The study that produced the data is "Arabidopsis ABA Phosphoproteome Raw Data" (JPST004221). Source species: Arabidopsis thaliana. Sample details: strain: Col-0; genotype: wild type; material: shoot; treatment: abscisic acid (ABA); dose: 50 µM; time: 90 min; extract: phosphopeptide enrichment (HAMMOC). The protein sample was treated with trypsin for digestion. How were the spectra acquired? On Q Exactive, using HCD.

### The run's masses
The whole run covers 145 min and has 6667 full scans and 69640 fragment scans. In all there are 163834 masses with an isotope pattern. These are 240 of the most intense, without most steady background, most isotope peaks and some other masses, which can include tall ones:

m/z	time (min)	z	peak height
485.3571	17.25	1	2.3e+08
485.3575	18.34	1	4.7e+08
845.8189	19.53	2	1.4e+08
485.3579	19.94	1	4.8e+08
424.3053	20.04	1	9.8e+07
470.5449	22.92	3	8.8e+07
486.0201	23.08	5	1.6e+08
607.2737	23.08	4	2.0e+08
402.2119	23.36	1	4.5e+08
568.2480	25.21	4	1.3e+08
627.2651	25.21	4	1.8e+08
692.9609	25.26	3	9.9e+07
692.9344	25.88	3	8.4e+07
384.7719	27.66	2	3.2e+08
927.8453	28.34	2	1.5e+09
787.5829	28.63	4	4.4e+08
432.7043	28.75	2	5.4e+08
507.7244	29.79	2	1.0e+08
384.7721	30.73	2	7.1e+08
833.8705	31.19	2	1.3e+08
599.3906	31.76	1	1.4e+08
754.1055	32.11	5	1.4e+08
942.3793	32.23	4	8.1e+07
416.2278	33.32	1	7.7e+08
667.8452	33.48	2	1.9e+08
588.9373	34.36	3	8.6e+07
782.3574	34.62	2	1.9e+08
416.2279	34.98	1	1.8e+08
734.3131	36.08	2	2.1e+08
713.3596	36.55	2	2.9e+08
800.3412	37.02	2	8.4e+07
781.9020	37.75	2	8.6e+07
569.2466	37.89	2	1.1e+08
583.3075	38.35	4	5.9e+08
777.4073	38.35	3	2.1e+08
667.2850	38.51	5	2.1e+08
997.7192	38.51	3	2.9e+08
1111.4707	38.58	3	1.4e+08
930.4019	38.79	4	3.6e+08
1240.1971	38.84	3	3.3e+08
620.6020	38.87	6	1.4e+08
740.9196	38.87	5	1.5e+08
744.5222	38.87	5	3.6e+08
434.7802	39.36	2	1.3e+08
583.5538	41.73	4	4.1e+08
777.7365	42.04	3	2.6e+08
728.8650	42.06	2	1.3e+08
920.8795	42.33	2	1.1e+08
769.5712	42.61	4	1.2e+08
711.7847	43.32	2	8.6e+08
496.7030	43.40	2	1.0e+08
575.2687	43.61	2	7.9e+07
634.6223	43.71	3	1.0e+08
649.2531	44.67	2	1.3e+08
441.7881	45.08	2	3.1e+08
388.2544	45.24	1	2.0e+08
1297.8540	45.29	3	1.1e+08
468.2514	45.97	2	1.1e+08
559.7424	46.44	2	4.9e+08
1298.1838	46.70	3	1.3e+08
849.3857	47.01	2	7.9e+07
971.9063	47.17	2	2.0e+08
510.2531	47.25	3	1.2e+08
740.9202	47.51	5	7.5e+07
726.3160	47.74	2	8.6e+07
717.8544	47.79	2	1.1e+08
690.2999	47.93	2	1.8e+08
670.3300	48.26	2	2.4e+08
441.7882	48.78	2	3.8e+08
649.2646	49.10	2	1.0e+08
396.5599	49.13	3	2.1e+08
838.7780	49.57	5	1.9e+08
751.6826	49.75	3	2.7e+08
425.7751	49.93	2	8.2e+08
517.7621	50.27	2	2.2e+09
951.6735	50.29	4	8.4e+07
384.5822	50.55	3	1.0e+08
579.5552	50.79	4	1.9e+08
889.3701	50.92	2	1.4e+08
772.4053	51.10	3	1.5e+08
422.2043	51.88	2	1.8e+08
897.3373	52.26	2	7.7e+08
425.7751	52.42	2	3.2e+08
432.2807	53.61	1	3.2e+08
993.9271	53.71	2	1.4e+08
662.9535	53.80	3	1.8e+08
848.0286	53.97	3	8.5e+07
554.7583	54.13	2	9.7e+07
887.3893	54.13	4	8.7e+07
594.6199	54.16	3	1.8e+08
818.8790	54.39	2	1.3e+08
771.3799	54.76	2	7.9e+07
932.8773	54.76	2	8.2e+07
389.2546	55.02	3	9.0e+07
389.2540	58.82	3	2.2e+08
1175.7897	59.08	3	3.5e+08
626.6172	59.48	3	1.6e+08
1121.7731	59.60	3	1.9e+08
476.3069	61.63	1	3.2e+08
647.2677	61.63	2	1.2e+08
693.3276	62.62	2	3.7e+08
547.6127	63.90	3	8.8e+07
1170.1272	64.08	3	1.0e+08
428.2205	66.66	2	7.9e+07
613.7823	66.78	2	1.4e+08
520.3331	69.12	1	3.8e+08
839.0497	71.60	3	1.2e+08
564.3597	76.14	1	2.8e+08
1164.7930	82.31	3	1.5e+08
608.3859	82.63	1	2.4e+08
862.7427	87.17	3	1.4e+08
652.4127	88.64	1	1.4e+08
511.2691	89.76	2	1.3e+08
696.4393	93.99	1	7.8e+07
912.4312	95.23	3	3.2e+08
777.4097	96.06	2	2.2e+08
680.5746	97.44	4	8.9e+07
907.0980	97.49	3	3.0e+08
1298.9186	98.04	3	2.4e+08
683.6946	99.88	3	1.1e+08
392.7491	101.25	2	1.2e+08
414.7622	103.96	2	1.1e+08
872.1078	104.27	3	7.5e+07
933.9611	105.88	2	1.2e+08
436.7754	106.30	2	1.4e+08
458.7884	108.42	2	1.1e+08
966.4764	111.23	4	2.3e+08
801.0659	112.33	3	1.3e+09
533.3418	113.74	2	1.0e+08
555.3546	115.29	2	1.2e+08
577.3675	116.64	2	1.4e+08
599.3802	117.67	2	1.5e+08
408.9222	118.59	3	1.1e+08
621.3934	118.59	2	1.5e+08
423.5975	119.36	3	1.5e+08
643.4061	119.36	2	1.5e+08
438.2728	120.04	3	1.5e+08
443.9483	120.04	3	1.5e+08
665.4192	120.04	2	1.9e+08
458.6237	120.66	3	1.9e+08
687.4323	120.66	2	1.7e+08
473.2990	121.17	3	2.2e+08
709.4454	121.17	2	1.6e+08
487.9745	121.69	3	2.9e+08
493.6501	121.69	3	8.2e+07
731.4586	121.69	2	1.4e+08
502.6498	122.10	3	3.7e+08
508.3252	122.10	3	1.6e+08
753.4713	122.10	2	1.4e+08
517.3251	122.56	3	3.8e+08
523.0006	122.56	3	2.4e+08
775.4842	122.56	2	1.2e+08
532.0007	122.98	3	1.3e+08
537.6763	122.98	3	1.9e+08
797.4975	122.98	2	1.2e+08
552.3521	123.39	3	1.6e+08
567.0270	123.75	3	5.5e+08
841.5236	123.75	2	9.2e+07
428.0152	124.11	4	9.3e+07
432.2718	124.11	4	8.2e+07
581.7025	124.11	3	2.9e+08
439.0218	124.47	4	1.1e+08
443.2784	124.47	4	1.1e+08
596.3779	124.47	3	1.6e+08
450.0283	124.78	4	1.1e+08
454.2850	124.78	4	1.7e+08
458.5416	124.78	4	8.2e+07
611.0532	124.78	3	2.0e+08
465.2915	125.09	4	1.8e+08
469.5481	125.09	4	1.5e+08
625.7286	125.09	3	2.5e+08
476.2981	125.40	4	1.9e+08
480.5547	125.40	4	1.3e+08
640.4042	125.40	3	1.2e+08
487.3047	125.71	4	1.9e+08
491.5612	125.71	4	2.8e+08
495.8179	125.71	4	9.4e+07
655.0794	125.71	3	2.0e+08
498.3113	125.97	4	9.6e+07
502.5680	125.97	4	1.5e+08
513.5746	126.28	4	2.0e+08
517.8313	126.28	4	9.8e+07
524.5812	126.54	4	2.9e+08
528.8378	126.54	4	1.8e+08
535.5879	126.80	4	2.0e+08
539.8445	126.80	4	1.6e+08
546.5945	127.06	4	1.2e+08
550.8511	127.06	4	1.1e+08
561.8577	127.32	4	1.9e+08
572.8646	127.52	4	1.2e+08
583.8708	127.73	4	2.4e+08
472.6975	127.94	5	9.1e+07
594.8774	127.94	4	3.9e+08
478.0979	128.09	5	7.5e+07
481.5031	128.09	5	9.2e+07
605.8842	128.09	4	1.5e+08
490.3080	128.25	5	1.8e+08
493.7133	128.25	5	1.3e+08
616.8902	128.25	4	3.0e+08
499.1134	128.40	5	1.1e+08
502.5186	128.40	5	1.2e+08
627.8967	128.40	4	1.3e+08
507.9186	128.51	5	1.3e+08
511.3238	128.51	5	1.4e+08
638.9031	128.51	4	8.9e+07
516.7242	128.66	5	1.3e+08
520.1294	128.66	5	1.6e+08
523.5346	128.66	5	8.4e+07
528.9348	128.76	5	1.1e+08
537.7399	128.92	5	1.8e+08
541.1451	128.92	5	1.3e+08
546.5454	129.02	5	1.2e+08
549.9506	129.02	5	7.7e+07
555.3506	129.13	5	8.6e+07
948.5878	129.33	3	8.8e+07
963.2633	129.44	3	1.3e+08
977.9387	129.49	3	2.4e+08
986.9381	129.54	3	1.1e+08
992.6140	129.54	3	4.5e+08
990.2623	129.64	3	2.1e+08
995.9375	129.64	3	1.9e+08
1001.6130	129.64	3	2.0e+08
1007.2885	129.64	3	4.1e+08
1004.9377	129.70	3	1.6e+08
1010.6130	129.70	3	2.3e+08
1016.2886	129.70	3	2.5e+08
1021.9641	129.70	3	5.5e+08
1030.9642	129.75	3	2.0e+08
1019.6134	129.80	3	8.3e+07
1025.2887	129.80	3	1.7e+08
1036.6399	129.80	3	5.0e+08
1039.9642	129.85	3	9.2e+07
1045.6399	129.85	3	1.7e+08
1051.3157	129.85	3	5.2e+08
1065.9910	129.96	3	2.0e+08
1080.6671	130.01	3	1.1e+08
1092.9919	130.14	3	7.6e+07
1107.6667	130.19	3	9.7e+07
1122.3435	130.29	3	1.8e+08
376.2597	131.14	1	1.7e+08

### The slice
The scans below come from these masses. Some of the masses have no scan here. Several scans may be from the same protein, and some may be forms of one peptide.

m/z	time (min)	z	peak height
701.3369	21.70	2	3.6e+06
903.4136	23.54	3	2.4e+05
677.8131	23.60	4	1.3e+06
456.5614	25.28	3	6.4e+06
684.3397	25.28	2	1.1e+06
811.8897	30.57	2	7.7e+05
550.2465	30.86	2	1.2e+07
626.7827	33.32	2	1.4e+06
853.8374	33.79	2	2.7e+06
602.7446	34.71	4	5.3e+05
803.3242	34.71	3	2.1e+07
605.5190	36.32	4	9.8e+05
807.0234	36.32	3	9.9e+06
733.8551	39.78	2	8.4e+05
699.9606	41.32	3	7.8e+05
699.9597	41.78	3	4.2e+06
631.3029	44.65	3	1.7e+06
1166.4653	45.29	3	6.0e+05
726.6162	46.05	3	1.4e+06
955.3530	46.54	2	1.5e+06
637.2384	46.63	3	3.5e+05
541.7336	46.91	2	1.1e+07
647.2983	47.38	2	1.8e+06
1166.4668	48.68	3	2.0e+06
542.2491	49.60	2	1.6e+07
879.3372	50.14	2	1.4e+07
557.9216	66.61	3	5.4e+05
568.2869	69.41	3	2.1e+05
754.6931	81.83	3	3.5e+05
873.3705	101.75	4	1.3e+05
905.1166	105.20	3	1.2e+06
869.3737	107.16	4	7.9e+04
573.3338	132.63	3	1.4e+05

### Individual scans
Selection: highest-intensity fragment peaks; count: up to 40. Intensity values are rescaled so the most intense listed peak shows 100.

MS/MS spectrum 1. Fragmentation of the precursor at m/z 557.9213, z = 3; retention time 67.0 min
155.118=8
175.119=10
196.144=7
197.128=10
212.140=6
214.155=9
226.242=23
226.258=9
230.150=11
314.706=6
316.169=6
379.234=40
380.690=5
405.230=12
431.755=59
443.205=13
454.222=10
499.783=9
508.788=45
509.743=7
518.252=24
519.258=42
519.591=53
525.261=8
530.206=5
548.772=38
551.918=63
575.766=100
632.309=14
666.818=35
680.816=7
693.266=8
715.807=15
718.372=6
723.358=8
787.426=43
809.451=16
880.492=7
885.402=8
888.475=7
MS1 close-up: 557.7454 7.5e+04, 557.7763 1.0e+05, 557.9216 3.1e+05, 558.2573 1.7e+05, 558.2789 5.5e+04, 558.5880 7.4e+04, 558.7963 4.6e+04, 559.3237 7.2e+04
ID: QLS(+79.97)IDQFENEGRR
ID confidence: firm, 99%
Peak identities: y1+ (175.119), a2+ (214.155), y5++ (316.169), y6++ (380.690), y7++ (454.222), y8-NH3++ (509.743), y8++ (518.252), parent-H3PO4+++ (525.261), parent-H2O+++ (551.918), y9++ (575.766), y10++ (632.309), y11-H3PO4++ (666.818), y11++ (715.807), y12-H3PO4++ (723.358)

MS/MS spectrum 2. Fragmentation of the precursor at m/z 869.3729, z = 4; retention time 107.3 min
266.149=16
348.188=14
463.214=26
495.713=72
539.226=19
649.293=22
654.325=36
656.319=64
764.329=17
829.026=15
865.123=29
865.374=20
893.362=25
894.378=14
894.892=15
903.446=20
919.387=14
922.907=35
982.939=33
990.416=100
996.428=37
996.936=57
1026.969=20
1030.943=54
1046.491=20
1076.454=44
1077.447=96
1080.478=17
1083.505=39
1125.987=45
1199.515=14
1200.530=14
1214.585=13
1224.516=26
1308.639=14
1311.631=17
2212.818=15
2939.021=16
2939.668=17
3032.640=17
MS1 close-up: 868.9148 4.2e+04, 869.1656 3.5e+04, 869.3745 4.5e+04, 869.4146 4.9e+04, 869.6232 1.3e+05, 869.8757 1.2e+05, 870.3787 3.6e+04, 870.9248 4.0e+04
ID: DSIDSTHYPVFHQMEGFC(+57.02)VFSPEDWN(+0.98)GSGK
ID confidence: good, 90%
Peak identities: y4+ (348.188), y5+ (463.214), y9++ (495.713), y10++ (539.226), y6+ (649.293), y7+ (764.329), b21+++ (829.026), parent-NH3++++ (865.123), parent-NH3++++ isotope (865.374), y8+ (893.362), b15++ (894.378), b8+ (919.387), b16++ (922.907), y9+ (990.416), b17++ (996.428), b17++ isotope (996.936), b18++ (1076.454), y10+ (1077.447), b19++ (1125.987), b20++ (1199.515), y11+ (1224.516)

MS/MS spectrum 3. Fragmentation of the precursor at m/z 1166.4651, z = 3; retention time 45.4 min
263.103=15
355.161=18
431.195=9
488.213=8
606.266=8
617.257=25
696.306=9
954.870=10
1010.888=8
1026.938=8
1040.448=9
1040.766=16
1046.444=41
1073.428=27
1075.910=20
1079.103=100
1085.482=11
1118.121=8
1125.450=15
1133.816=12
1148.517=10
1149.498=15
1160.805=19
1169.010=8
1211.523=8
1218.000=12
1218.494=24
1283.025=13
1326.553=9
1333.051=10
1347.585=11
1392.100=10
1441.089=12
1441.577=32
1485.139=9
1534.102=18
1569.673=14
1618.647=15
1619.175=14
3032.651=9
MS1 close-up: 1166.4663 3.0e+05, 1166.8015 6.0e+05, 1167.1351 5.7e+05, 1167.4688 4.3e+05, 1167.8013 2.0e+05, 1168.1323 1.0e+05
ID: FDPAGESETEGQVNQS(+79.97)NDSVDEEKENC(+57.02)SSTK
ID confidence: tentative, 45%
Other possibilities: FDPAGESETEGQVNQSNDS(+79.97)VDEEKENC(+57.02)SSTK (tentative, 45%)
Localization is not certain.
Peak identities for the first candidate: b2+ (263.103), internal-PAGE (355.161), b4+ (431.195), b5+ (488.213), y10++ (606.266), b6+ (617.257), y6+ (696.306), y16++ (954.870), y18-H3PO4++ (1026.938), y18++ (1075.910), y29+++ (1079.103), y19++ (1125.450), parent-H3PO4+++ (1133.816), parent-NH3+++ (1160.805), y21-H3PO4++ (1169.010), y10+ (1211.523), y21++ (1218.000), y21++ isotope (1218.494), y11+ (1326.553), y23++ (1333.051), b13+ (1347.585), y25-H3PO4++ (1392.100), y25++ (1441.089), y27-H3PO4++ (1485.139), y27++ (1534.102)

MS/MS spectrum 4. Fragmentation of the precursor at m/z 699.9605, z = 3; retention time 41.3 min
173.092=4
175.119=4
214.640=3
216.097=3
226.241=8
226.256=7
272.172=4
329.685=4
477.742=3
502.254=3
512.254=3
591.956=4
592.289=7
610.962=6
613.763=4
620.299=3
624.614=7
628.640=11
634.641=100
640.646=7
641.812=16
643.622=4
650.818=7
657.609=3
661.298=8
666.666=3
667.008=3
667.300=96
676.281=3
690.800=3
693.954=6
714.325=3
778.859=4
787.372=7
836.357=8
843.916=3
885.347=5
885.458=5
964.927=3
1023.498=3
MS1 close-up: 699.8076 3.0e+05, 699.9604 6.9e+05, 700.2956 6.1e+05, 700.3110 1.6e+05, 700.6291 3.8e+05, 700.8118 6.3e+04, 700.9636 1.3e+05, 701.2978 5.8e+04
ID: AGSIDETRS(+79.97)FES(+79.97)TERPR
ID confidence: tentative, 55%
Other possibilities: AGSIDET(+79.97)RSFES(+79.97)TERPR (speculative, 25%); AGSIDET(+79.97)RS(+79.97)FESTERPR (speculative, 5%)
Localization is not certain.
Peak identities for the first candidate: y1+ (175.119), y3++ (214.640), b3+ (216.097), y2+ (272.172), y5++ (329.685), y8-H3PO4++ (502.254), parent-H3PO4+++ (667.300), y16+++ (676.281), parent-H2O+++ (693.954), y11-H3PO4++ (714.325), y13-H3PO4++ (836.357), y13++ (885.347), y16-H3PO4++ (964.927)

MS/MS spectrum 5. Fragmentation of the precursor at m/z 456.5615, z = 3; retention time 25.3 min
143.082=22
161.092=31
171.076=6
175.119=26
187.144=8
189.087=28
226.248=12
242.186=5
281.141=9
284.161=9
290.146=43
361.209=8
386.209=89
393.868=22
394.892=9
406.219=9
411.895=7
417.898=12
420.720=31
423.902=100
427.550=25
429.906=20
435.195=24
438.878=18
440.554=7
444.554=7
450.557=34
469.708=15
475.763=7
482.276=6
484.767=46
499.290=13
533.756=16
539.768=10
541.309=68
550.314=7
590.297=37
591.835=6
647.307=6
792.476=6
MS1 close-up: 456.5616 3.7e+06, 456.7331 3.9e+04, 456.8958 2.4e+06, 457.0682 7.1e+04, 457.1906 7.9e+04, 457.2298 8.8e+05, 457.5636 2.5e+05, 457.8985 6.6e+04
ID: STLKS(+79.97)PLRDDR
ID confidence: firm, 99%
Peak identities: a2+ (161.092), b2-H2O+ (171.076), y1+ (175.119), b2+ (189.087), internal-LK (242.186), y4++ (281.141), b3-H2O+ (284.161), y2+ (290.146), y6++ (386.209), y9+++ (393.868), y7-H3PO4++ (420.720), parent-H3PO4+++ (423.902), y10+++ (427.550), parent-H2O+++ (450.557), y7++ (469.708), internal-PLRD (482.276), y8-H3PO4++ (484.767), b5-H3PO4+ (499.290), y8++ (533.756), b9++ (539.768), y9-H3PO4++ (541.309), y9++ (590.297), y10-H3PO4++ (591.835)

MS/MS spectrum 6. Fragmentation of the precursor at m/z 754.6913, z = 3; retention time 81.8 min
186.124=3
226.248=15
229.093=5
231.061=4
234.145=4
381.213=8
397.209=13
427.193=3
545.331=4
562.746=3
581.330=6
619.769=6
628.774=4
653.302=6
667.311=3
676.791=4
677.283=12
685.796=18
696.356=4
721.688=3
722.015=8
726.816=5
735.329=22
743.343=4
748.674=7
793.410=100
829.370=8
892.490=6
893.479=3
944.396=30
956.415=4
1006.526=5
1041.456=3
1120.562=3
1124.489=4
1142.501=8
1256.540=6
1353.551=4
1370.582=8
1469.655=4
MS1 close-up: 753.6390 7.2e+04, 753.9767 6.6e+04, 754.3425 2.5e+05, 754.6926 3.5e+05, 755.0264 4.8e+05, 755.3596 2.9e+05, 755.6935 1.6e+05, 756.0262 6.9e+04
ID: N(+0.98)DVVREDDPTNNVPDSIFSK
ID confidence: firm, 98%
Peak identities: internal-NN (229.093), b2+ (231.061), y2+ (234.145), y3+ (381.213), y7++ (397.209), internal-PTNN (427.193), b10-H2O++ (562.746), y5+ (581.330), b11-H2O++ (619.769), b11++ (628.774), b12-H2O++ (676.791), b12-NH3++ (677.283), b12++ (685.796), y6+ (696.356), b13-NH3++ (726.816), b13++ (735.329), y7+ (793.410), b7+ (829.370), b8+ (944.396), y9+ (1006.526), b9+ (1041.456), y10+ (1120.562), b10-H2O+ (1124.489), b10+ (1142.501), b11+ (1256.540), b12-NH3+ (1353.551), b12+ (1370.582), b13+ (1469.655)

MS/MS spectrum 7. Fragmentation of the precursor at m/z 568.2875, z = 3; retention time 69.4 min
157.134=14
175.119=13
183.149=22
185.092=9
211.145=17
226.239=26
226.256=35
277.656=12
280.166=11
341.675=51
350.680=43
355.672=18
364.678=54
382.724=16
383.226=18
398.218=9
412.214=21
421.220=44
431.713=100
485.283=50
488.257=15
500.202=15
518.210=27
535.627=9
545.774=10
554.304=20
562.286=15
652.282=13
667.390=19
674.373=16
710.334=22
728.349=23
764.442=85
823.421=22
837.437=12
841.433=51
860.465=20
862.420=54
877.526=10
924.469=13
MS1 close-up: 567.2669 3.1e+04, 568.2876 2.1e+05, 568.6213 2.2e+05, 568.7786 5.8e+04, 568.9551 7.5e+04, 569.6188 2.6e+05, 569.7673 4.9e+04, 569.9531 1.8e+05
ID: EHNHPLLPLS(+79.97)PNVR
ID confidence: firm, 99%
Peak identities: y1+ (175.119), internal-PL-CO (183.149), internal-PL (211.145), y5-H3PO4++ (277.656), b6-H2O++ (355.672), b6++ (364.678), y7-H3PO4++ (382.724), b7-H2O++ (412.214), b7++ (421.220), y7++ (431.713), y4+ (485.283), y8++ (488.257), b4-H2O+ (500.202), b4+ (518.210), parent-H3PO4+++ (535.627), y5-H3PO4+ (554.304), parent-H2O+++ (562.286), y5+ (652.282), y6-H3PO4+ (667.390), b6-H2O+ (710.334), b6+ (728.349), y7-H3PO4+ (764.442), b7-H2O+ (823.421), b7+ (841.433), y7+ (862.420), y8-H3PO4+ (877.526)

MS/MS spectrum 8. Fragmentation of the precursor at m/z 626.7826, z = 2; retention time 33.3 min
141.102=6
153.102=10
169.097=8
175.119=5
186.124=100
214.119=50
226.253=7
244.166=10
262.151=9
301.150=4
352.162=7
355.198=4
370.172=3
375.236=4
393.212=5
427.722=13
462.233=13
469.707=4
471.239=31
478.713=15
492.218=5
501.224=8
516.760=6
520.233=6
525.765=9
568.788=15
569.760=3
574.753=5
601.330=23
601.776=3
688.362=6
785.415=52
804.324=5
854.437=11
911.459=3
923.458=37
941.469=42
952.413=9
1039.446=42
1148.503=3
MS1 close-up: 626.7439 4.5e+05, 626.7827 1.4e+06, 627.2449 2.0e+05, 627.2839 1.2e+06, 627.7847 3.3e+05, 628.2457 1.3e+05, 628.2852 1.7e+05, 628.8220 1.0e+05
ID: NVSS(+79.97)PSPEISR
ID confidence: firm, 99%
Peak identities: y1+ (175.119), a2+ (186.124), b2+ (214.119), y2+ (262.151), b3+ (301.150), b4-H3PO4+ (370.172), y3+ (375.236), y7++ (393.212), y8-H3PO4++ (427.722), y9-H3PO4++ (471.239), y10++ (569.760), y5+ (601.330), y6+ (688.362), y7+ (785.415), y8-H3PO4+ (854.437), y9-H3PO4+ (941.469), y8+ (952.413), y9+ (1039.446)

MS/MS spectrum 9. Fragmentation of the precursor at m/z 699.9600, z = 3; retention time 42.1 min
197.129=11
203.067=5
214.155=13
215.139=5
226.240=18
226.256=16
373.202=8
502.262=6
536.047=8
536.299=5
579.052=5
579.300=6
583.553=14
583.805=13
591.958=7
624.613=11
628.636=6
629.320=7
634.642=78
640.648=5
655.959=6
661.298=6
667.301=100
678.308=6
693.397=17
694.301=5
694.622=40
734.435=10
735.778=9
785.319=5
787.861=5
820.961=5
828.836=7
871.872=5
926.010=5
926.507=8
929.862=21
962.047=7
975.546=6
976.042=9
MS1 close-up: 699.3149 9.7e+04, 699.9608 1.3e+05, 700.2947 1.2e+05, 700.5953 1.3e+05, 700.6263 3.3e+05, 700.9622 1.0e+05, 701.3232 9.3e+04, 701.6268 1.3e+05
ID: AGS(+79.97)IDETRS(+79.97)FESTERPR
ID confidence: speculative, 30%
Other possibilities: AGS(+79.97)IDET(+79.97)RSFESTERPR (speculative, 10%); AGS(+79.97)IDETRSFES(+79.97)TERPR (speculative, 5%); something unlisted (tentative, 55%)
Localization is not certain.
Peak identities for the first candidate: y6++ (373.202), parent-H3PO4+++ (667.301), y12++ (787.861)

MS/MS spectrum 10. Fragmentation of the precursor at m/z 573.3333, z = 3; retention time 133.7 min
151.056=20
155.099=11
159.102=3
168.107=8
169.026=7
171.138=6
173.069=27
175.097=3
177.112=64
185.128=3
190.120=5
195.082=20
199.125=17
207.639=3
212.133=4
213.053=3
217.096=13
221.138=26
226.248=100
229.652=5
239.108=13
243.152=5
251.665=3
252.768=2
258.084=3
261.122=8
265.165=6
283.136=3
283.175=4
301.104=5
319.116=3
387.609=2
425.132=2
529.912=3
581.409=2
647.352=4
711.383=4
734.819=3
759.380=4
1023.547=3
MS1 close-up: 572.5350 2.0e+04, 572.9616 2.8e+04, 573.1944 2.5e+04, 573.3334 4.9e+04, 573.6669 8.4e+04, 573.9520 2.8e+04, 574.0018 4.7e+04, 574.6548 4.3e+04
ID: unidentified

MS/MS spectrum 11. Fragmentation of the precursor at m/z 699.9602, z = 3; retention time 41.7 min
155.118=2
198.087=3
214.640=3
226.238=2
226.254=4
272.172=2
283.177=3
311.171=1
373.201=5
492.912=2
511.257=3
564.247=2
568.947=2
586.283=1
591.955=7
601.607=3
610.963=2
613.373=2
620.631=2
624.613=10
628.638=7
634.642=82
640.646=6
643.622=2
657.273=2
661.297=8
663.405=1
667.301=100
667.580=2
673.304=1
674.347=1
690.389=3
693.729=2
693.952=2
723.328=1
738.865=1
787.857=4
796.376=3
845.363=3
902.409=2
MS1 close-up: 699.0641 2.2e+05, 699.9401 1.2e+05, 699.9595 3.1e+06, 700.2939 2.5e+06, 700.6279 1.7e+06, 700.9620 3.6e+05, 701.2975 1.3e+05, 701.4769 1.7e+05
ID: AGS(+79.97)IDETRS(+79.97)FESTERPR
ID confidence: fair, 65%
Other possibilities: AGS(+79.97)IDET(+79.97)RSFESTERPR (speculative, 30%)
Localization is not certain.
Peak identities for the first candidate: b3-H3PO4+ (198.087), y3++ (214.640), y2+ (272.172), b4-H3PO4+ (311.171), y6++ (373.201), y8++ (511.257), y14+++ (601.607), y15+++ (657.273), parent-H3PO4+++ (667.301), y11-H3PO4++ (674.347), parent-H2O+++ (693.952), y11++ (723.328), y12-H3PO4++ (738.865), y12++ (787.857), y13-H3PO4++ (796.376), y13++ (845.363)

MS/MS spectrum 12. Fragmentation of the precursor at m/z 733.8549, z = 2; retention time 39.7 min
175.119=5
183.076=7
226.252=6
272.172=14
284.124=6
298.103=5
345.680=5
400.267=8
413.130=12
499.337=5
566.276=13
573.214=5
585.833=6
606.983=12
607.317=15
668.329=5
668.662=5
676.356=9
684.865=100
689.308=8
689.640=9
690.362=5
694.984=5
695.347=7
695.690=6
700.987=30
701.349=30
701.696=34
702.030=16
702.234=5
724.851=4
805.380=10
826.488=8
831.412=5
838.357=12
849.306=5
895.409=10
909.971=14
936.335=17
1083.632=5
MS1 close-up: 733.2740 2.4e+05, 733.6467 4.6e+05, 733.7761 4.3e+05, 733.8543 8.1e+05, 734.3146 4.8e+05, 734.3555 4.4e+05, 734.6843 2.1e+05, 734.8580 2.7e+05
ID: S(+79.97)ESSGLNNVVKPR
ID confidence: good, 95%
Peak identities: y1+ (175.119), y2+ (272.172), y3+ (400.267), y4+ (499.337), y11++ (585.833), parent-H3PO4++ (684.865), parent-H2O++ (724.851), y7+ (826.488), y10+ (1083.632)

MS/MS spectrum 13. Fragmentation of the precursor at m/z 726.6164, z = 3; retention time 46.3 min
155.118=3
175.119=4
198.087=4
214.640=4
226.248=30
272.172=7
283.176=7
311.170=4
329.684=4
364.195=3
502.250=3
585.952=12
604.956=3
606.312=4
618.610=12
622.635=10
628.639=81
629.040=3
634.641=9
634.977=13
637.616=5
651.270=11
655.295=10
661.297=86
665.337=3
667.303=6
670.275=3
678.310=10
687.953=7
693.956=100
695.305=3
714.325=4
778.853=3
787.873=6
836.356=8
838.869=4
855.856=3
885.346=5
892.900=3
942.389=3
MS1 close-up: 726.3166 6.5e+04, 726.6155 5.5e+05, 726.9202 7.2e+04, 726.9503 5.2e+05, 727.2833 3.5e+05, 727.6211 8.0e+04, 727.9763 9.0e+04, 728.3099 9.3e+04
ID: AGS(+79.97)IDETRS(+79.97)FES(+79.97)TERPR
ID confidence: fair, 65%
Other possibilities: AGS(+79.97)IDET(+79.97)RSFES(+79.97)TERPR (speculative, 25%); AGS(+79.97)IDETRS(+79.97)FEST(+79.97)ERPR (speculative, 5%)
Localization is not certain.
Peak identities for the first candidate: y1+ (175.119), b3-H3PO4+ (198.087), y3++ (214.640), y2+ (272.172), b4-H3PO4+ (311.170), y5++ (329.684), y6-H3PO4++ (364.195), y8-H3PO4++ (502.250), parent-H3PO4+++ (693.956), y11-H3PO4++ (714.325), y13-H3PO4++ (836.356), y13++ (885.346), y14-H3PO4++ (892.900)

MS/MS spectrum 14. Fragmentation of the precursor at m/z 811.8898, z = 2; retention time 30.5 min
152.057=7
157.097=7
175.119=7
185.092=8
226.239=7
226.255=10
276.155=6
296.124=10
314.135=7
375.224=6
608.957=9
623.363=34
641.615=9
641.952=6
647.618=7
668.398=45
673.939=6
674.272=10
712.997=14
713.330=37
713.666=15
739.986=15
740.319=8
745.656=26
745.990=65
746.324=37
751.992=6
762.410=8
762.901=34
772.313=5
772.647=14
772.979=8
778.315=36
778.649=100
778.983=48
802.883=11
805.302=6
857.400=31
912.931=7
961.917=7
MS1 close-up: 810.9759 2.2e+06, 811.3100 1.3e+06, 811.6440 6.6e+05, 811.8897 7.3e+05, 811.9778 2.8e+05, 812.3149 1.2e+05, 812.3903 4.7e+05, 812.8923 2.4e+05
ID: KVESGGSET(+79.97)PPVVEK
ID confidence: speculative, 30%
Other possibilities: KVES(+79.97)GGSETPPVVEK (speculative, 20%); KVESGGS(+79.97)ETPPVVEK (speculative, 10%); something unlisted (tentative, 40%)
Localization is not certain.
Peak identities for the first candidate: y2+ (276.155), y3+ (375.224), y6+ (668.398), parent-H3PO4++ (762.901), parent-H2O++ (802.883), b9-H3PO4+ (857.400)

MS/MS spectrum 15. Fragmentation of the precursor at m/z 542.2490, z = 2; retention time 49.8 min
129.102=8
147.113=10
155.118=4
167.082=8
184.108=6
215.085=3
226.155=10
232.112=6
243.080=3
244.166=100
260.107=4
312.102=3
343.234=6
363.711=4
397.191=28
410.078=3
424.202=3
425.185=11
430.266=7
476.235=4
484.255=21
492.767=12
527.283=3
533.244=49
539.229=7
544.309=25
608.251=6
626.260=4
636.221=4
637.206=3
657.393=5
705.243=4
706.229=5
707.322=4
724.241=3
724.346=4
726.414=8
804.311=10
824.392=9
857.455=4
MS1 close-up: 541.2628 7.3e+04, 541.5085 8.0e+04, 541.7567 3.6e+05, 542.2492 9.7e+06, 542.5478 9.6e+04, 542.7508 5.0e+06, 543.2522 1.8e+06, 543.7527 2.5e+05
ID: QMS(+79.97)INSVPK
ID confidence: firm, 99%
Peak identities: y1-H2O+ (129.102), y1+ (147.113), y2-H2O+ (226.155), a2+ (232.112), b2-NH3+ (243.080), y2+ (244.166), b2+ (260.107), y3+ (343.234), y7-H3PO4++ (363.711), b3-NH3+ (410.078), y4+ (430.266), y5-NH3+ (527.283), parent-H2O++ (533.244), y5+ (544.309), b5-H2O+ (636.221), b5-NH3+ (637.206), y6+ (657.393), b6-NH3+ (724.241), y7-H3PO4+ (726.414), y7+ (824.392), y8-H3PO4+ (857.455)

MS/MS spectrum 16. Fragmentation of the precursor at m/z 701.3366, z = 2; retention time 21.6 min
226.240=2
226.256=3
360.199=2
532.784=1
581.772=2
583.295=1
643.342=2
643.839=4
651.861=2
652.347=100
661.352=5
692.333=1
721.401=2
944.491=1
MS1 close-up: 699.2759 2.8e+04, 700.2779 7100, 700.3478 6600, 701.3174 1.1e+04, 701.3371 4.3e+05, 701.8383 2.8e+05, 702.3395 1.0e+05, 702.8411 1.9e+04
ID: (-17.03)-QKPVERPGS(+79.97)GAGR
ID confidence: good, 90%
Peak identities: y4+ (360.199), y11-H3PO4++ (532.784), y11++ (581.772), y7-H3PO4+ (583.295), parent-H3PO4++ (652.347), parent-H2O++ (692.333), b6+ (721.401), b9-H3PO4+ (944.491)

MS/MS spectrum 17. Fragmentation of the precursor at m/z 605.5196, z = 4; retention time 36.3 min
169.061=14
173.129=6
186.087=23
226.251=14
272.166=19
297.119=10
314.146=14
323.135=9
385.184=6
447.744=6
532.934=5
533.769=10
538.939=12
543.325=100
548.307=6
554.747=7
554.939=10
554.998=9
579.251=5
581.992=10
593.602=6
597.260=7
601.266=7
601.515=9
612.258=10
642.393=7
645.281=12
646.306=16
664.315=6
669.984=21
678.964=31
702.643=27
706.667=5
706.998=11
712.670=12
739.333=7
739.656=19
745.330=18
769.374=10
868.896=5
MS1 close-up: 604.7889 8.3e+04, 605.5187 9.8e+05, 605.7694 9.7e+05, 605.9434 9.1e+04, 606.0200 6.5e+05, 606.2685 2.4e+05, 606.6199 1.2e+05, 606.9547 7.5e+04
ID: ANQATVKEDNS(+79.97)DGDDHVPIASR
ID confidence: good, 85%
Other possibilities: something unlisted (speculative, 15%)
Peak identities: b2-NH3+ (169.061), b2+ (186.087), y5++ (272.166), b3-NH3+ (297.119), b3+ (314.146), b4+ (385.184), y8++ (447.744), y10++ (533.769), y5+ (543.325), parent-NH3++++ (601.266), parent-NH3++++ isotope (601.515), y16+++ (612.258), y6+ (642.393), y17+++ (645.281), y18+++ (678.964), y19+++ (702.643), y20+++ (745.330), y16-H3PO4++ (868.896)

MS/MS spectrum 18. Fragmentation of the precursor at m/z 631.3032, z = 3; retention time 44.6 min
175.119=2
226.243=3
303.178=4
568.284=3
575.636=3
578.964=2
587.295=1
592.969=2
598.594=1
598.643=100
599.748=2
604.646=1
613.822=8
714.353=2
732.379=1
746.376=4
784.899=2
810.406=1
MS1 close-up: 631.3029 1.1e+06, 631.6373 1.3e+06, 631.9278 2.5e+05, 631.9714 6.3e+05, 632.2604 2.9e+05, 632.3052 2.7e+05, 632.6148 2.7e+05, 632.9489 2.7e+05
ID: S(+79.97)RGAVDAWVRPANEQR
ID confidence: good, 90%
Peak identities: y1+ (175.119), y2+ (303.178), b6-H3PO4+ (568.284), y15+++ (575.636), parent-H3PO4+++ (598.643), y10++ (613.822), y6+ (714.353), b14-H3PO4++ (746.376), y14++ (784.899), b15-H3PO4++ (810.406)

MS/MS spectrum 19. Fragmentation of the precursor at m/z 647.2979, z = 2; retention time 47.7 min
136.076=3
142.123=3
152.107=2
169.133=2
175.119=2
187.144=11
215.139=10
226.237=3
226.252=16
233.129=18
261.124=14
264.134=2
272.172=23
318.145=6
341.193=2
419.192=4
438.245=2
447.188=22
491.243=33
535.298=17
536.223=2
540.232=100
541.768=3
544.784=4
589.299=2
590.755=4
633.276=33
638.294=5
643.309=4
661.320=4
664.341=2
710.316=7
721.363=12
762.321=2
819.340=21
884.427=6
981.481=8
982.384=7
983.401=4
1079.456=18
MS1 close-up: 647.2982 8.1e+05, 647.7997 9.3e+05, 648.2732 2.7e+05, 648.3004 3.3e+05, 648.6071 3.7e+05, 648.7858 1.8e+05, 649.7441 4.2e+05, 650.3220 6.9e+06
ID: LTPYGEPPS(+79.97)PR
ID confidence: firm, 99%
Peak identities: imm Y (136.076), y1+ (175.119), a2+ (187.144), b2+ (215.139), internal-PY-CO (233.129), internal-PY (261.124), y2+ (272.172), internal-PYG (318.145), y3-H3PO4+ (341.193), internal-TPYG (419.192), y4-H3PO4+ (438.245), internal-PYGE (447.188), y9-H3PO4++ (491.243), y5-H3PO4+ (535.298), y4+ (536.223), y9++ (540.232), y10-H3PO4++ (541.768), y10++ (590.755), y5+ (633.276), parent-H2O++ (638.294), b6-H2O+ (643.309), b6+ (661.320), y6-H3PO4+ (664.341), y7-H3PO4+ (721.363), y6+ (762.321), y7+ (819.340), y8-H3PO4+ (884.427), y9-H3PO4+ (981.481), y9+ (1079.456)

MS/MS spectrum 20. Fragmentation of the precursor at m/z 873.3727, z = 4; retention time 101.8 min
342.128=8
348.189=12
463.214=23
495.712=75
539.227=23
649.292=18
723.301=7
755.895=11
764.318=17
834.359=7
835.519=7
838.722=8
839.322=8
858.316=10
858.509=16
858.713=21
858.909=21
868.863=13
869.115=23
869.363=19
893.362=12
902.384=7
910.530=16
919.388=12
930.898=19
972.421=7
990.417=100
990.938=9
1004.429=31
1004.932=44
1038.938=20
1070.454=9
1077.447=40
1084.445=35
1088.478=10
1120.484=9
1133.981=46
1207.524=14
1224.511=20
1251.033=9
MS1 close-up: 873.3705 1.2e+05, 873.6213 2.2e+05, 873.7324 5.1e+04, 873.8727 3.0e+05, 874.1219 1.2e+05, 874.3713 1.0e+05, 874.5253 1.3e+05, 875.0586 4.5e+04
Relative to scan 2, this peptide measures about 16.00 Da heavier. Shared peaks include scan 2's y6+, y7+, y8+, y9+, y9++, y10+, y10++ and y11+. Shifted by that mass, divided by the ion's charge: that scan's b15++ to 902.384, b16++ to 930.898, b17++ to 1004.429, b18++ to 1084.445, b19++ to 1133.981.
ID: DSIDSTHYPVFHQM(+15.99)EGFC(+57.02)VFSPEDWN(+0.98)GSGK
ID confidence: good, 90%
Peak identities: internal-PED (342.128), y4+ (348.189), y5+ (463.214), y9++ (495.712), y10++ (539.227), y6+ (649.292), b18+++ (723.301), y7+ (764.318), b21+++ (834.359), parent-H2O++++ (868.863), parent-NH3++++ (869.115), parent-NH3++++ isotope (869.363), y8+ (893.362), b15++ (902.384), b8+ (919.388), b16++ (930.898), y9+ (990.417), b17++ (1004.429), b17++ isotope (1004.932), y10+ (1077.447), b18++ (1084.445), b19++ (1133.981), b20++ (1207.524), y11+ (1224.511), b21++ (1251.033)

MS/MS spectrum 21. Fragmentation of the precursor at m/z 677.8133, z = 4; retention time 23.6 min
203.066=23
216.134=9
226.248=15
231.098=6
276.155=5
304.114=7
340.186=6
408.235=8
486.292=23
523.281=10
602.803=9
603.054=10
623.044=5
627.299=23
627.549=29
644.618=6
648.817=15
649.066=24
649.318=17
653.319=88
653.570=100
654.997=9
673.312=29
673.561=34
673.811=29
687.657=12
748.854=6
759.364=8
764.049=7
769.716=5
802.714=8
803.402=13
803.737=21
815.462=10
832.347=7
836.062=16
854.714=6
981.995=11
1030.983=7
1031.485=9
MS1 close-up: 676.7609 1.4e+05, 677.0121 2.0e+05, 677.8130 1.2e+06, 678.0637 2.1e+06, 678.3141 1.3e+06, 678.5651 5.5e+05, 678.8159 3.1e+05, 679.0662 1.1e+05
ID: SDTESKPLEKEHS(+79.97)DTESNKPLEK
ID confidence: good, 85%
Other possibilities: something unlisted (speculative, 15%)
Peak identities: b2+ (203.066), internal-SK (216.134), internal-TE (231.098), y2+ (276.155), b3+ (304.114), internal-PLE (340.186), y7++ (408.235), y4+ (486.292), y9++ (523.281), y21++++ (627.299), y21++++ isotope (627.549), parent-H3PO4++++ (653.319), parent-H3PO4++++ isotope (653.570), parent-H2O++++ (673.312), parent-NH3++++ (673.561), parent-NH3++++ isotope (673.811), y17+++ (687.657), y19+++ (759.364), y7+ (815.462), b14++ (832.347), y21+++ (836.062), b22+++ (854.714), y17-H3PO4++ (981.995), y17++ (1030.983), y17++ isotope (1031.485)

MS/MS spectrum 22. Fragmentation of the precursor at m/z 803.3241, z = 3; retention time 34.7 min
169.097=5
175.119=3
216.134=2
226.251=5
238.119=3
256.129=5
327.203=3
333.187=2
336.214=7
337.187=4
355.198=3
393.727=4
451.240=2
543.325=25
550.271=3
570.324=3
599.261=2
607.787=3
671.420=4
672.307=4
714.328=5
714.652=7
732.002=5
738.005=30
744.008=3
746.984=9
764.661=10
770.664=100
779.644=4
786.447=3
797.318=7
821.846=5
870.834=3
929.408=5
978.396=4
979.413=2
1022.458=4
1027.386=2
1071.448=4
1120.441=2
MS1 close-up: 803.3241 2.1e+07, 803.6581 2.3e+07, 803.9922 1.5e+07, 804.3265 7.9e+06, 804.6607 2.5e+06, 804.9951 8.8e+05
ID: APSVSKS(+79.97)DDEDS(+79.97)EDDKPLSAR
ID confidence: firm, 98%
Peak identities: b2+ (169.097), y1+ (175.119), internal-SK (216.134), b3-H2O+ (238.119), b3+ (256.129), a4+ (327.203), y3+ (333.187), y6++ (336.214), b4-H2O+ (337.187), b4+ (355.198), y7++ (393.727), y8++ (451.240), y5+ (543.325), y10-H3PO4++ (550.271), b6+ (570.324), y10++ (599.261), y11-H3PO4++ (607.787), y6+ (671.420), y12-H3PO4++ (672.307), parent-H3PO4+++ (770.664), y20+++ (779.644), y7+ (786.447), parent-H2O+++ (797.318), y15-H3PO4++ (870.834), y17-H3PO4++ (978.396), y17++ (1027.386), y19-H3PO4++ (1071.448), y19++ (1120.441)

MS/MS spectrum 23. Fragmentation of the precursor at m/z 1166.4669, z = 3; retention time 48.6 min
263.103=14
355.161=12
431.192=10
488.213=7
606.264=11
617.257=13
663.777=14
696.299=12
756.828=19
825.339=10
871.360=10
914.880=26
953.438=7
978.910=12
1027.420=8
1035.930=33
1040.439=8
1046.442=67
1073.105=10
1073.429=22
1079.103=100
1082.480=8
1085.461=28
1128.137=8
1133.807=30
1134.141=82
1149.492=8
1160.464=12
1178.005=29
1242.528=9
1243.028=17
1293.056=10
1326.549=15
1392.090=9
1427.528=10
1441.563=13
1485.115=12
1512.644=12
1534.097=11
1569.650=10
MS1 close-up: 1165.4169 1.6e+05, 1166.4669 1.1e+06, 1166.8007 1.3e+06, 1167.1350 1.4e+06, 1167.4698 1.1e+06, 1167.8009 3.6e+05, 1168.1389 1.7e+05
ID: FDPAGES(+79.97)ETEGQVNQSNDSVDEEKENC(+57.02)SSTK
ID confidence: good, 90%
Other possibilities: FDPAGESET(+79.97)EGQVNQSNDSVDEEKENC(+57.02)SSTK (speculative, 5%)
Localization is not certain.
Peak identities for the first candidate: b2+ (263.103), internal-PAGE (355.161), b4+ (431.192), b5+ (488.213), y10++ (606.264), b6+ (617.257), y11++ (663.777), y6+ (696.299), y13++ (756.828), y7+ (825.339), y15++ (871.360), y16++ (914.880), y8+ (953.438), y17++ (978.910), y18-NH3++ (1027.420), y18++ (1035.930), y29+++ (1079.103), y9+ (1082.480), y19++ (1085.461), parent-H3PO4+++ (1133.807), parent-H3PO4+++ isotope (1134.141), y20++ (1149.492), parent-H2O+++ (1160.464), y21++ (1178.005), y22++ (1242.528), y22++ isotope (1243.028), y23++ (1293.056), y11+ (1326.549), y25-H3PO4++ (1392.090), b13+ (1427.528), y27-H3PO4++ (1485.115), y13+ (1512.644), y27++ (1534.097)

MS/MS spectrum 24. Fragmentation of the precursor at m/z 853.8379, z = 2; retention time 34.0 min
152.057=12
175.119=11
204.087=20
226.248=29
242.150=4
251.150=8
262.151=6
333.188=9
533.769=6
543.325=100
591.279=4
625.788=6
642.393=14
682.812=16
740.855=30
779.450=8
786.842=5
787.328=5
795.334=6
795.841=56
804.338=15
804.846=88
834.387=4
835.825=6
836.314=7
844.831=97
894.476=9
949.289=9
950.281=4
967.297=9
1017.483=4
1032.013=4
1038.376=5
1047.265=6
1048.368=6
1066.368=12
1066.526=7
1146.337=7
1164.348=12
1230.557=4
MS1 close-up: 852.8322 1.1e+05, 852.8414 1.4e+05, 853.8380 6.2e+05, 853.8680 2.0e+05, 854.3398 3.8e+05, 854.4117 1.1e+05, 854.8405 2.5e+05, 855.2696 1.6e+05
Relative to scan 17, the neutral mass is about 712.39 Da lighter. Shared peaks include scan 17's y5+, y6+ and y10++.
ID: EDNS(+79.97)DGDDHVPIASR
ID confidence: firm, 99%
Peak identities: y1+ (175.119), y2+ (262.151), y3+ (333.188), y10++ (533.769), y5+ (543.325), y11++ (591.279), y12-H3PO4++ (625.788), y6+ (642.393), y13-H3PO4++ (682.812), y7+ (779.450), parent-H3PO4++ (804.846), parent-H2O++ (844.831), y8+ (894.476), b9-H3PO4+ (967.297), b9-H2O+ (1047.265), b10-H3PO4+ (1066.368), y10+ (1066.526), b10-H2O+ (1146.337), b10+ (1164.348)

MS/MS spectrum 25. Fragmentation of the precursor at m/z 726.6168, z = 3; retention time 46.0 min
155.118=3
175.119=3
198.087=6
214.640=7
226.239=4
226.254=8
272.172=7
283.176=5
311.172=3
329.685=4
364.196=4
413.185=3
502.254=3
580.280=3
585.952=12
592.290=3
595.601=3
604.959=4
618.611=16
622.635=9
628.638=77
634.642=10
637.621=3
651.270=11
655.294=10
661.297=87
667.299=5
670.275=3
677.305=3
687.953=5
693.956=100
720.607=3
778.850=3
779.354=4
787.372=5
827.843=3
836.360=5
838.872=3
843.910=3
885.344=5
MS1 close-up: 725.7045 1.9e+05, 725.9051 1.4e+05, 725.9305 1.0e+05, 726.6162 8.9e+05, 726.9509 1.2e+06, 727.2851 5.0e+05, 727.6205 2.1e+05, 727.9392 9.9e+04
ID: AGS(+79.97)IDETRS(+79.97)FES(+79.97)TERPR
ID confidence: fair, 65%
Other possibilities: AGS(+79.97)IDET(+79.97)RSFES(+79.97)TERPR (speculative, 20%)
Localization is not certain.
Peak identities for the first candidate: y1+ (175.119), b3-H3PO4+ (198.087), y3++ (214.640), y2+ (272.172), b4-H3PO4+ (311.172), y5++ (329.685), y6-H3PO4++ (364.196), y6++ (413.185), y8-H3PO4++ (502.254), parent-H3PO4+++ (693.956), parent-H2O+++ (720.607), y12-H3PO4++ (778.850), y12-H3PO4++ isotope (779.354), y12++ (827.843), y13-H3PO4++ (836.360), y13++ (885.344)

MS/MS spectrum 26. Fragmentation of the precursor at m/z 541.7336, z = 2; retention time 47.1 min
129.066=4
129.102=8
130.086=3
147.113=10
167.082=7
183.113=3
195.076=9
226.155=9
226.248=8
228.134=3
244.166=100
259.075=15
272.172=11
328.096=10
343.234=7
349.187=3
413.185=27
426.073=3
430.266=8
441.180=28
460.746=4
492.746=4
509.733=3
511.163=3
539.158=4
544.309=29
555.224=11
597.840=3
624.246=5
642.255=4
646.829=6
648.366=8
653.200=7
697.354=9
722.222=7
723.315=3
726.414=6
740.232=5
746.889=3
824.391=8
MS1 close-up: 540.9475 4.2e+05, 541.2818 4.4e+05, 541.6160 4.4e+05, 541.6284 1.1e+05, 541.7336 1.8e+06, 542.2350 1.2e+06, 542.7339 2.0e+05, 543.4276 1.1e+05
Compared with scan 15, this peptide measures about 1.03 Da lighter. The peaks in common include scan 15's y1+, y2+, y3+, y4+, y5+ and y7+. Shifted by that mass: that scan's b2+ to 259.075.
ID: (-17.03)-QM(+15.99)S(+79.97)INSVPK
ID confidence: firm, 99%
Peak identities: y1-H2O+ (129.102), y1-NH3+ (130.086), y1+ (147.113), b2-CH4SO+ (195.076), y2-H2O+ (226.155), internal-IN (228.134), y2+ (244.166), b2+ (259.075), b3-H3PO4+ (328.096), y3+ (343.234), b3+ (426.073), y4+ (430.266), b4-H3PO4+ (441.180), parent-H3PO4++ (492.746), parent-CH4SO++ (509.733), a4+ (511.163), b4+ (539.158), y5+ (544.309), b5-H3PO4+ (555.224), b6-H3PO4+ (642.255), b5+ (653.200), b6-H2O+ (722.222), y7-H3PO4+ (726.414), b6+ (740.232), y7+ (824.391)

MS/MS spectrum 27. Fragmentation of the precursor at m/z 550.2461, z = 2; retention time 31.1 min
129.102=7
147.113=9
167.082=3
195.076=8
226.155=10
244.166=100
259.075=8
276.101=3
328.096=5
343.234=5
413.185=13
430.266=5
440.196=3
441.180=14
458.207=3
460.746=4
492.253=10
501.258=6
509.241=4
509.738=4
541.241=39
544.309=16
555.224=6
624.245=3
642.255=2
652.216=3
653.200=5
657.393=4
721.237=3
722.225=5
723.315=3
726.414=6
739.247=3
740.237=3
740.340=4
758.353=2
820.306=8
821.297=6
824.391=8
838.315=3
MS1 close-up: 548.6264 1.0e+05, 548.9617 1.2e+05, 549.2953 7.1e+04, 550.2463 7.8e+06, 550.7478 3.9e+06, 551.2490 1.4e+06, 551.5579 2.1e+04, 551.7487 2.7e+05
Compared with scan 15, this peptide measures about 15.99 Da heavier. The peaks in common include scan 15's y1+, y2+, y3+, y4+, y5+, y6+ and y7+. Moved by the same mass: that scan's b2+ to 276.101.
ID: QM(+15.99)S(+79.97)INSVPK
ID confidence: firm, 99%
Peak identities: y1-H2O+ (129.102), y1+ (147.113), y2-H2O+ (226.155), y2+ (244.166), b2-NH3+ (259.075), b2+ (276.101), y3+ (343.234), y4+ (430.266), b4-H3PO4+ (458.207), parent-H3PO4++ (501.258), parent-H2O++ (541.241), y5+ (544.309), b5-H2O+ (652.216), b5-NH3+ (653.200), y6+ (657.393), y7-H3PO4+ (726.414), b6-H2O+ (739.247), b6-NH3+ (740.237), b7-H3PO4+ (758.353), y7+ (824.391), b7-H2O+ (838.315)

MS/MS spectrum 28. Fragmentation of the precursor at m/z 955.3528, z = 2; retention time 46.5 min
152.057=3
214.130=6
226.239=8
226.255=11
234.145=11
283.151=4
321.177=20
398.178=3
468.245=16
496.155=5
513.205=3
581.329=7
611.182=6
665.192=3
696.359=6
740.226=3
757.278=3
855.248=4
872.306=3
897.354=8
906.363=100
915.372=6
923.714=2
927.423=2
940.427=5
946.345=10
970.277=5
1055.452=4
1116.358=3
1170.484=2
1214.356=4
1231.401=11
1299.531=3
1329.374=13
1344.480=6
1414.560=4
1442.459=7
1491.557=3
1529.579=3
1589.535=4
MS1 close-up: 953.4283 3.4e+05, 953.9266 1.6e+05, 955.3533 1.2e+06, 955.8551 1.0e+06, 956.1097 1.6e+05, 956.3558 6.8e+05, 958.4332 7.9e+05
ID: RGS(+79.97)DDEDDEDDIFSSK
ID confidence: firm, 99%
Peak identities: b2+ (214.130), y2+ (234.145), b3-H3PO4+ (283.151), y3+ (321.177), b4-H3PO4+ (398.178), y4+ (468.245), b4+ (496.155), b5-H3PO4+ (513.205), y5+ (581.329), b5+ (611.182), b11++ (665.192), y6+ (696.359), b6+ (740.226), b7-H3PO4+ (757.278), b7+ (855.248), b8-H3PO4+ (872.306), parent-H3PO4++ (906.363), y8+ (940.427), parent-H2O++ (946.345), b8+ (970.277), y9+ (1055.452), y10+ (1170.484), b10+ (1214.356), b11-H3PO4+ (1231.401), y11+ (1299.531), b11+ (1329.374), b12-H3PO4+ (1344.480), y12+ (1414.560), b12+ (1442.459), b13-H3PO4+ (1491.557), y13+ (1529.579), b13+ (1589.535)

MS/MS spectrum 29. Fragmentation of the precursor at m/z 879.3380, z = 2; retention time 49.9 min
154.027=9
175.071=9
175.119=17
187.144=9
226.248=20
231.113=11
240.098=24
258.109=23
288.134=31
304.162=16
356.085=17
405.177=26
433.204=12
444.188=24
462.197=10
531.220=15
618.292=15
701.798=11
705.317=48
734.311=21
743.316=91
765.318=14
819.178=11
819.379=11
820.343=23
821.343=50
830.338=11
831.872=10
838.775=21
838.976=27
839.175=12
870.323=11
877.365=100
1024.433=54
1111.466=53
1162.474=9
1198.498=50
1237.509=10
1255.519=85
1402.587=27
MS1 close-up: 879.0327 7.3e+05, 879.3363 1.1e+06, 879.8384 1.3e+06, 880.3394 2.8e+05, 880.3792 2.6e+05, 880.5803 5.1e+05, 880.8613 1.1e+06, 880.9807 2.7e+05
ID: SST(+79.97)FGSSFGDSGQEER
ID confidence: fair, 80%
Other possibilities: SS(+79.97)TFGSSFGDSGQEER (speculative, 15%); S(+79.97)STFGSSFGDSGQEER (speculative, 5%)
Localization is not certain.
Peak identities for the first candidate: b2+ (175.071), y1+ (175.119), b3-H3PO4+ (258.109), y2+ (304.162), b3+ (356.085), b4-H3PO4+ (405.177), y3+ (433.204), b5-H3PO4+ (462.197), y13++ (701.798), y6+ (705.317), y14-H3PO4++ (743.316), y7+ (820.343), parent-H2O++ (870.323), y8+ (877.365), y9+ (1024.433), y10+ (1111.466), y11+ (1198.498), y12-H2O+ (1237.509), y12+ (1255.519), y13+ (1402.587)

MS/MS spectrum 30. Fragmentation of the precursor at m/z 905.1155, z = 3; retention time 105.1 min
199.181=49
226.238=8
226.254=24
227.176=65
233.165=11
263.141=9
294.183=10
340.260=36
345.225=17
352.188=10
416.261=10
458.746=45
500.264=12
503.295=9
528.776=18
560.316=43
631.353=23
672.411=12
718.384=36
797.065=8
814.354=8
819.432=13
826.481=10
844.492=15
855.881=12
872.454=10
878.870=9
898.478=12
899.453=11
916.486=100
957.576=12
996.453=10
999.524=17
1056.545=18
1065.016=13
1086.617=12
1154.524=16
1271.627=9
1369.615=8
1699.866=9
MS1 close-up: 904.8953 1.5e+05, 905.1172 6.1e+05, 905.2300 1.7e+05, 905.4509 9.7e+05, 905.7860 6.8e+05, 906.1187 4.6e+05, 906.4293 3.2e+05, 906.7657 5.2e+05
ID: LILFGGATALEGNSGGTGT(+79.97)PTSAGSAGIR
ID confidence: firm, 99%
Peak identities: a2+ (199.181), b2+ (227.176), b3+ (340.260), y3+ (345.225), y4+ (416.261), y10++ (458.746), y11-H3PO4++ (500.264), y5+ (503.295), y12-H3PO4++ (528.776), y6+ (560.316), y7+ (631.353), b7+ (672.411), y8+ (718.384), y18++ (814.354), y9+ (819.432), b9-H2O+ (826.481), b9+ (844.492), parent-H3PO4+++ (872.454), y10-H2O+ (898.478), y10+ (916.486), b10+ (957.576), y11-H3PO4+ (999.524), y12-H3PO4+ (1056.545), y25-H3PO4++ (1065.016), b11+ (1086.617), y12+ (1154.524), y15-H3PO4+ (1271.627), y15+ (1369.615), b19-H3PO4+ (1699.866)

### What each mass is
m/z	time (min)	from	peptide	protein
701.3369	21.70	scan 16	(-17.03)-QKPVERPGS(+79.97)GAGR	EIF4B1
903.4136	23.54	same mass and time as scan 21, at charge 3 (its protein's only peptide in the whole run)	SDTESKPLEKEHS(+79.97)DTESNKPLEK	UBP19 (rests on one peptide)
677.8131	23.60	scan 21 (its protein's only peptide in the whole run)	SDTESKPLEKEHS(+79.97)DTESNKPLEK	UBP19 (rests on one peptide)
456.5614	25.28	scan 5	STLKS(+79.97)PLRDDR	TOP1B
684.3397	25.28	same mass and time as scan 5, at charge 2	STLKS(+79.97)PLRDDR	TOP1B
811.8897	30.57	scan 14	KVESGGSET(+79.97)PPVVEK (only a guess)	EIF4B1, if the peptide is right
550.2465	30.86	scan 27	QM(+15.99)S(+79.97)INSVPK	BSL3 (or a close relative)
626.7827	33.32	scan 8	NVSS(+79.97)PSPEISR	PBL21
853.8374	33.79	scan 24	EDNS(+79.97)DGDDHVPIASR	TOP1B
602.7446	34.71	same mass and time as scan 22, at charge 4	APSVSKS(+79.97)DDEDS(+79.97)EDDKPLSAR	TOP1B
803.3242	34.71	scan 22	APSVSKS(+79.97)DDEDS(+79.97)EDDKPLSAR	TOP1B
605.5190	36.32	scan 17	ANQATVKEDNS(+79.97)DGDDHVPIASR	TOP1B
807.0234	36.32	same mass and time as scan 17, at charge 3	ANQATVKEDNS(+79.97)DGDDHVPIASR	TOP1B
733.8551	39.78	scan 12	S(+79.97)ESSGLNNVVKPR	EIF4B1
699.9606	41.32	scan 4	AGSIDETRS(+79.97)FES(+79.97)TERPR (site uncertain)	EIF4B1
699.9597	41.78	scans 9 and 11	AGS(+79.97)IDETRS(+79.97)FESTERPR (site uncertain)	EIF4B1
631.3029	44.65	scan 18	S(+79.97)RGAVDAWVRPANEQR	EIF4B1
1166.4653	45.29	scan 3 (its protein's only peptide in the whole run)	FDPAGESETEGQVNQS(+79.97)NDSVDEEKENC(+57.02)SSTK (site uncertain)	hypothetical protein (A0A7G2F6V5) (rests on one peptide)
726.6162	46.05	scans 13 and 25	AGS(+79.97)IDETRS(+79.97)FES(+79.97)TERPR (site uncertain)	EIF4B1
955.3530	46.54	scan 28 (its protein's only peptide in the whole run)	RGS(+79.97)DDEDDEDDIFSSK	DDB2 (rests on one peptide)
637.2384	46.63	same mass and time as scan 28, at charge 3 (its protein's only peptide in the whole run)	RGS(+79.97)DDEDDEDDIFSSK	DDB2 (rests on one peptide)
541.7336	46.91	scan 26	(-17.03)-QM(+15.99)S(+79.97)INSVPK	BSL3 (or a close relative)
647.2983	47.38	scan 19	LTPYGEPPS(+79.97)PR	BSL3
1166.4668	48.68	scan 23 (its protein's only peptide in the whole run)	FDPAGES(+79.97)ETEGQVNQSNDSVDEEKENC(+57.02)SSTK (site uncertain)	hypothetical protein (A0A7G2F6V5) (rests on one peptide)
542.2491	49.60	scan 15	QMS(+79.97)INSVPK	BSL3 (or a close relative)
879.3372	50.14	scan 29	SST(+79.97)FGSSFGDSGQEER (site uncertain)	EIF4B1
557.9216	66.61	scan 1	QLS(+79.97)IDQFENEGRR	BSL3 (or a close relative)
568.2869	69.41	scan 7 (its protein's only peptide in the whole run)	EHNHPLLPLS(+79.97)PNVR	EF-hand domain-containing protein (A0A5S9XB53) (rests on one peptide)
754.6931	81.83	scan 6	N(+0.98)DVVREDDPTNNVPDSIFSK	At3g58140
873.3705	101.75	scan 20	DSIDSTHYPVFHQM(+15.99)EGFC(+57.02)VFSPEDWN(+0.98)GSGK	At3g58140
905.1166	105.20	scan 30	LILFGGATALEGNSGGTGT(+79.97)PTSAGSAGIR	BSL3
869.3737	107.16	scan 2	DSIDSTHYPVFHQMEGFC(+57.02)VFSPEDWN(+0.98)GSGK	At3g58140
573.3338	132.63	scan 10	unknown	-

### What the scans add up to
- Scans 1, 15, 19, 26, 27 and 30: 4 peptides of Serine/threonine-protein phosphatase BSL3 (BSL3, Q9SHS7). These scans cover residues 118-146, 167-177, 614-626 and 645-653 of its 1006 residues. 2 of the peptides could also come from a close relative.
- Scans 2, 6 and 20: 2 peptides of Phenylalanine--tRNA ligase, chloroplastic/mitochondrial (At3g58140, Q94K73). These scans cover residues 65-84 and 187-216 of its 429 residues.
- Scans 4, 11, 12, 13, 16, 18, 25 and 29: 5 peptides of Eukaryotic translation initiation factor 4B1 (EIF4B1, Q9LIN5). These scans cover residues 237-252, 334-346, 454-466 and 478-510 of its 532 residues. Scans 9 and 14 may belong here too.
- Scans 5, 17, 22 and 24: 4 peptides of DNA topoisomerase 1 beta (TOP1B, Q9FJ79). These scans cover residues 97-107, 120-140 and 291-312 of its 917 residues.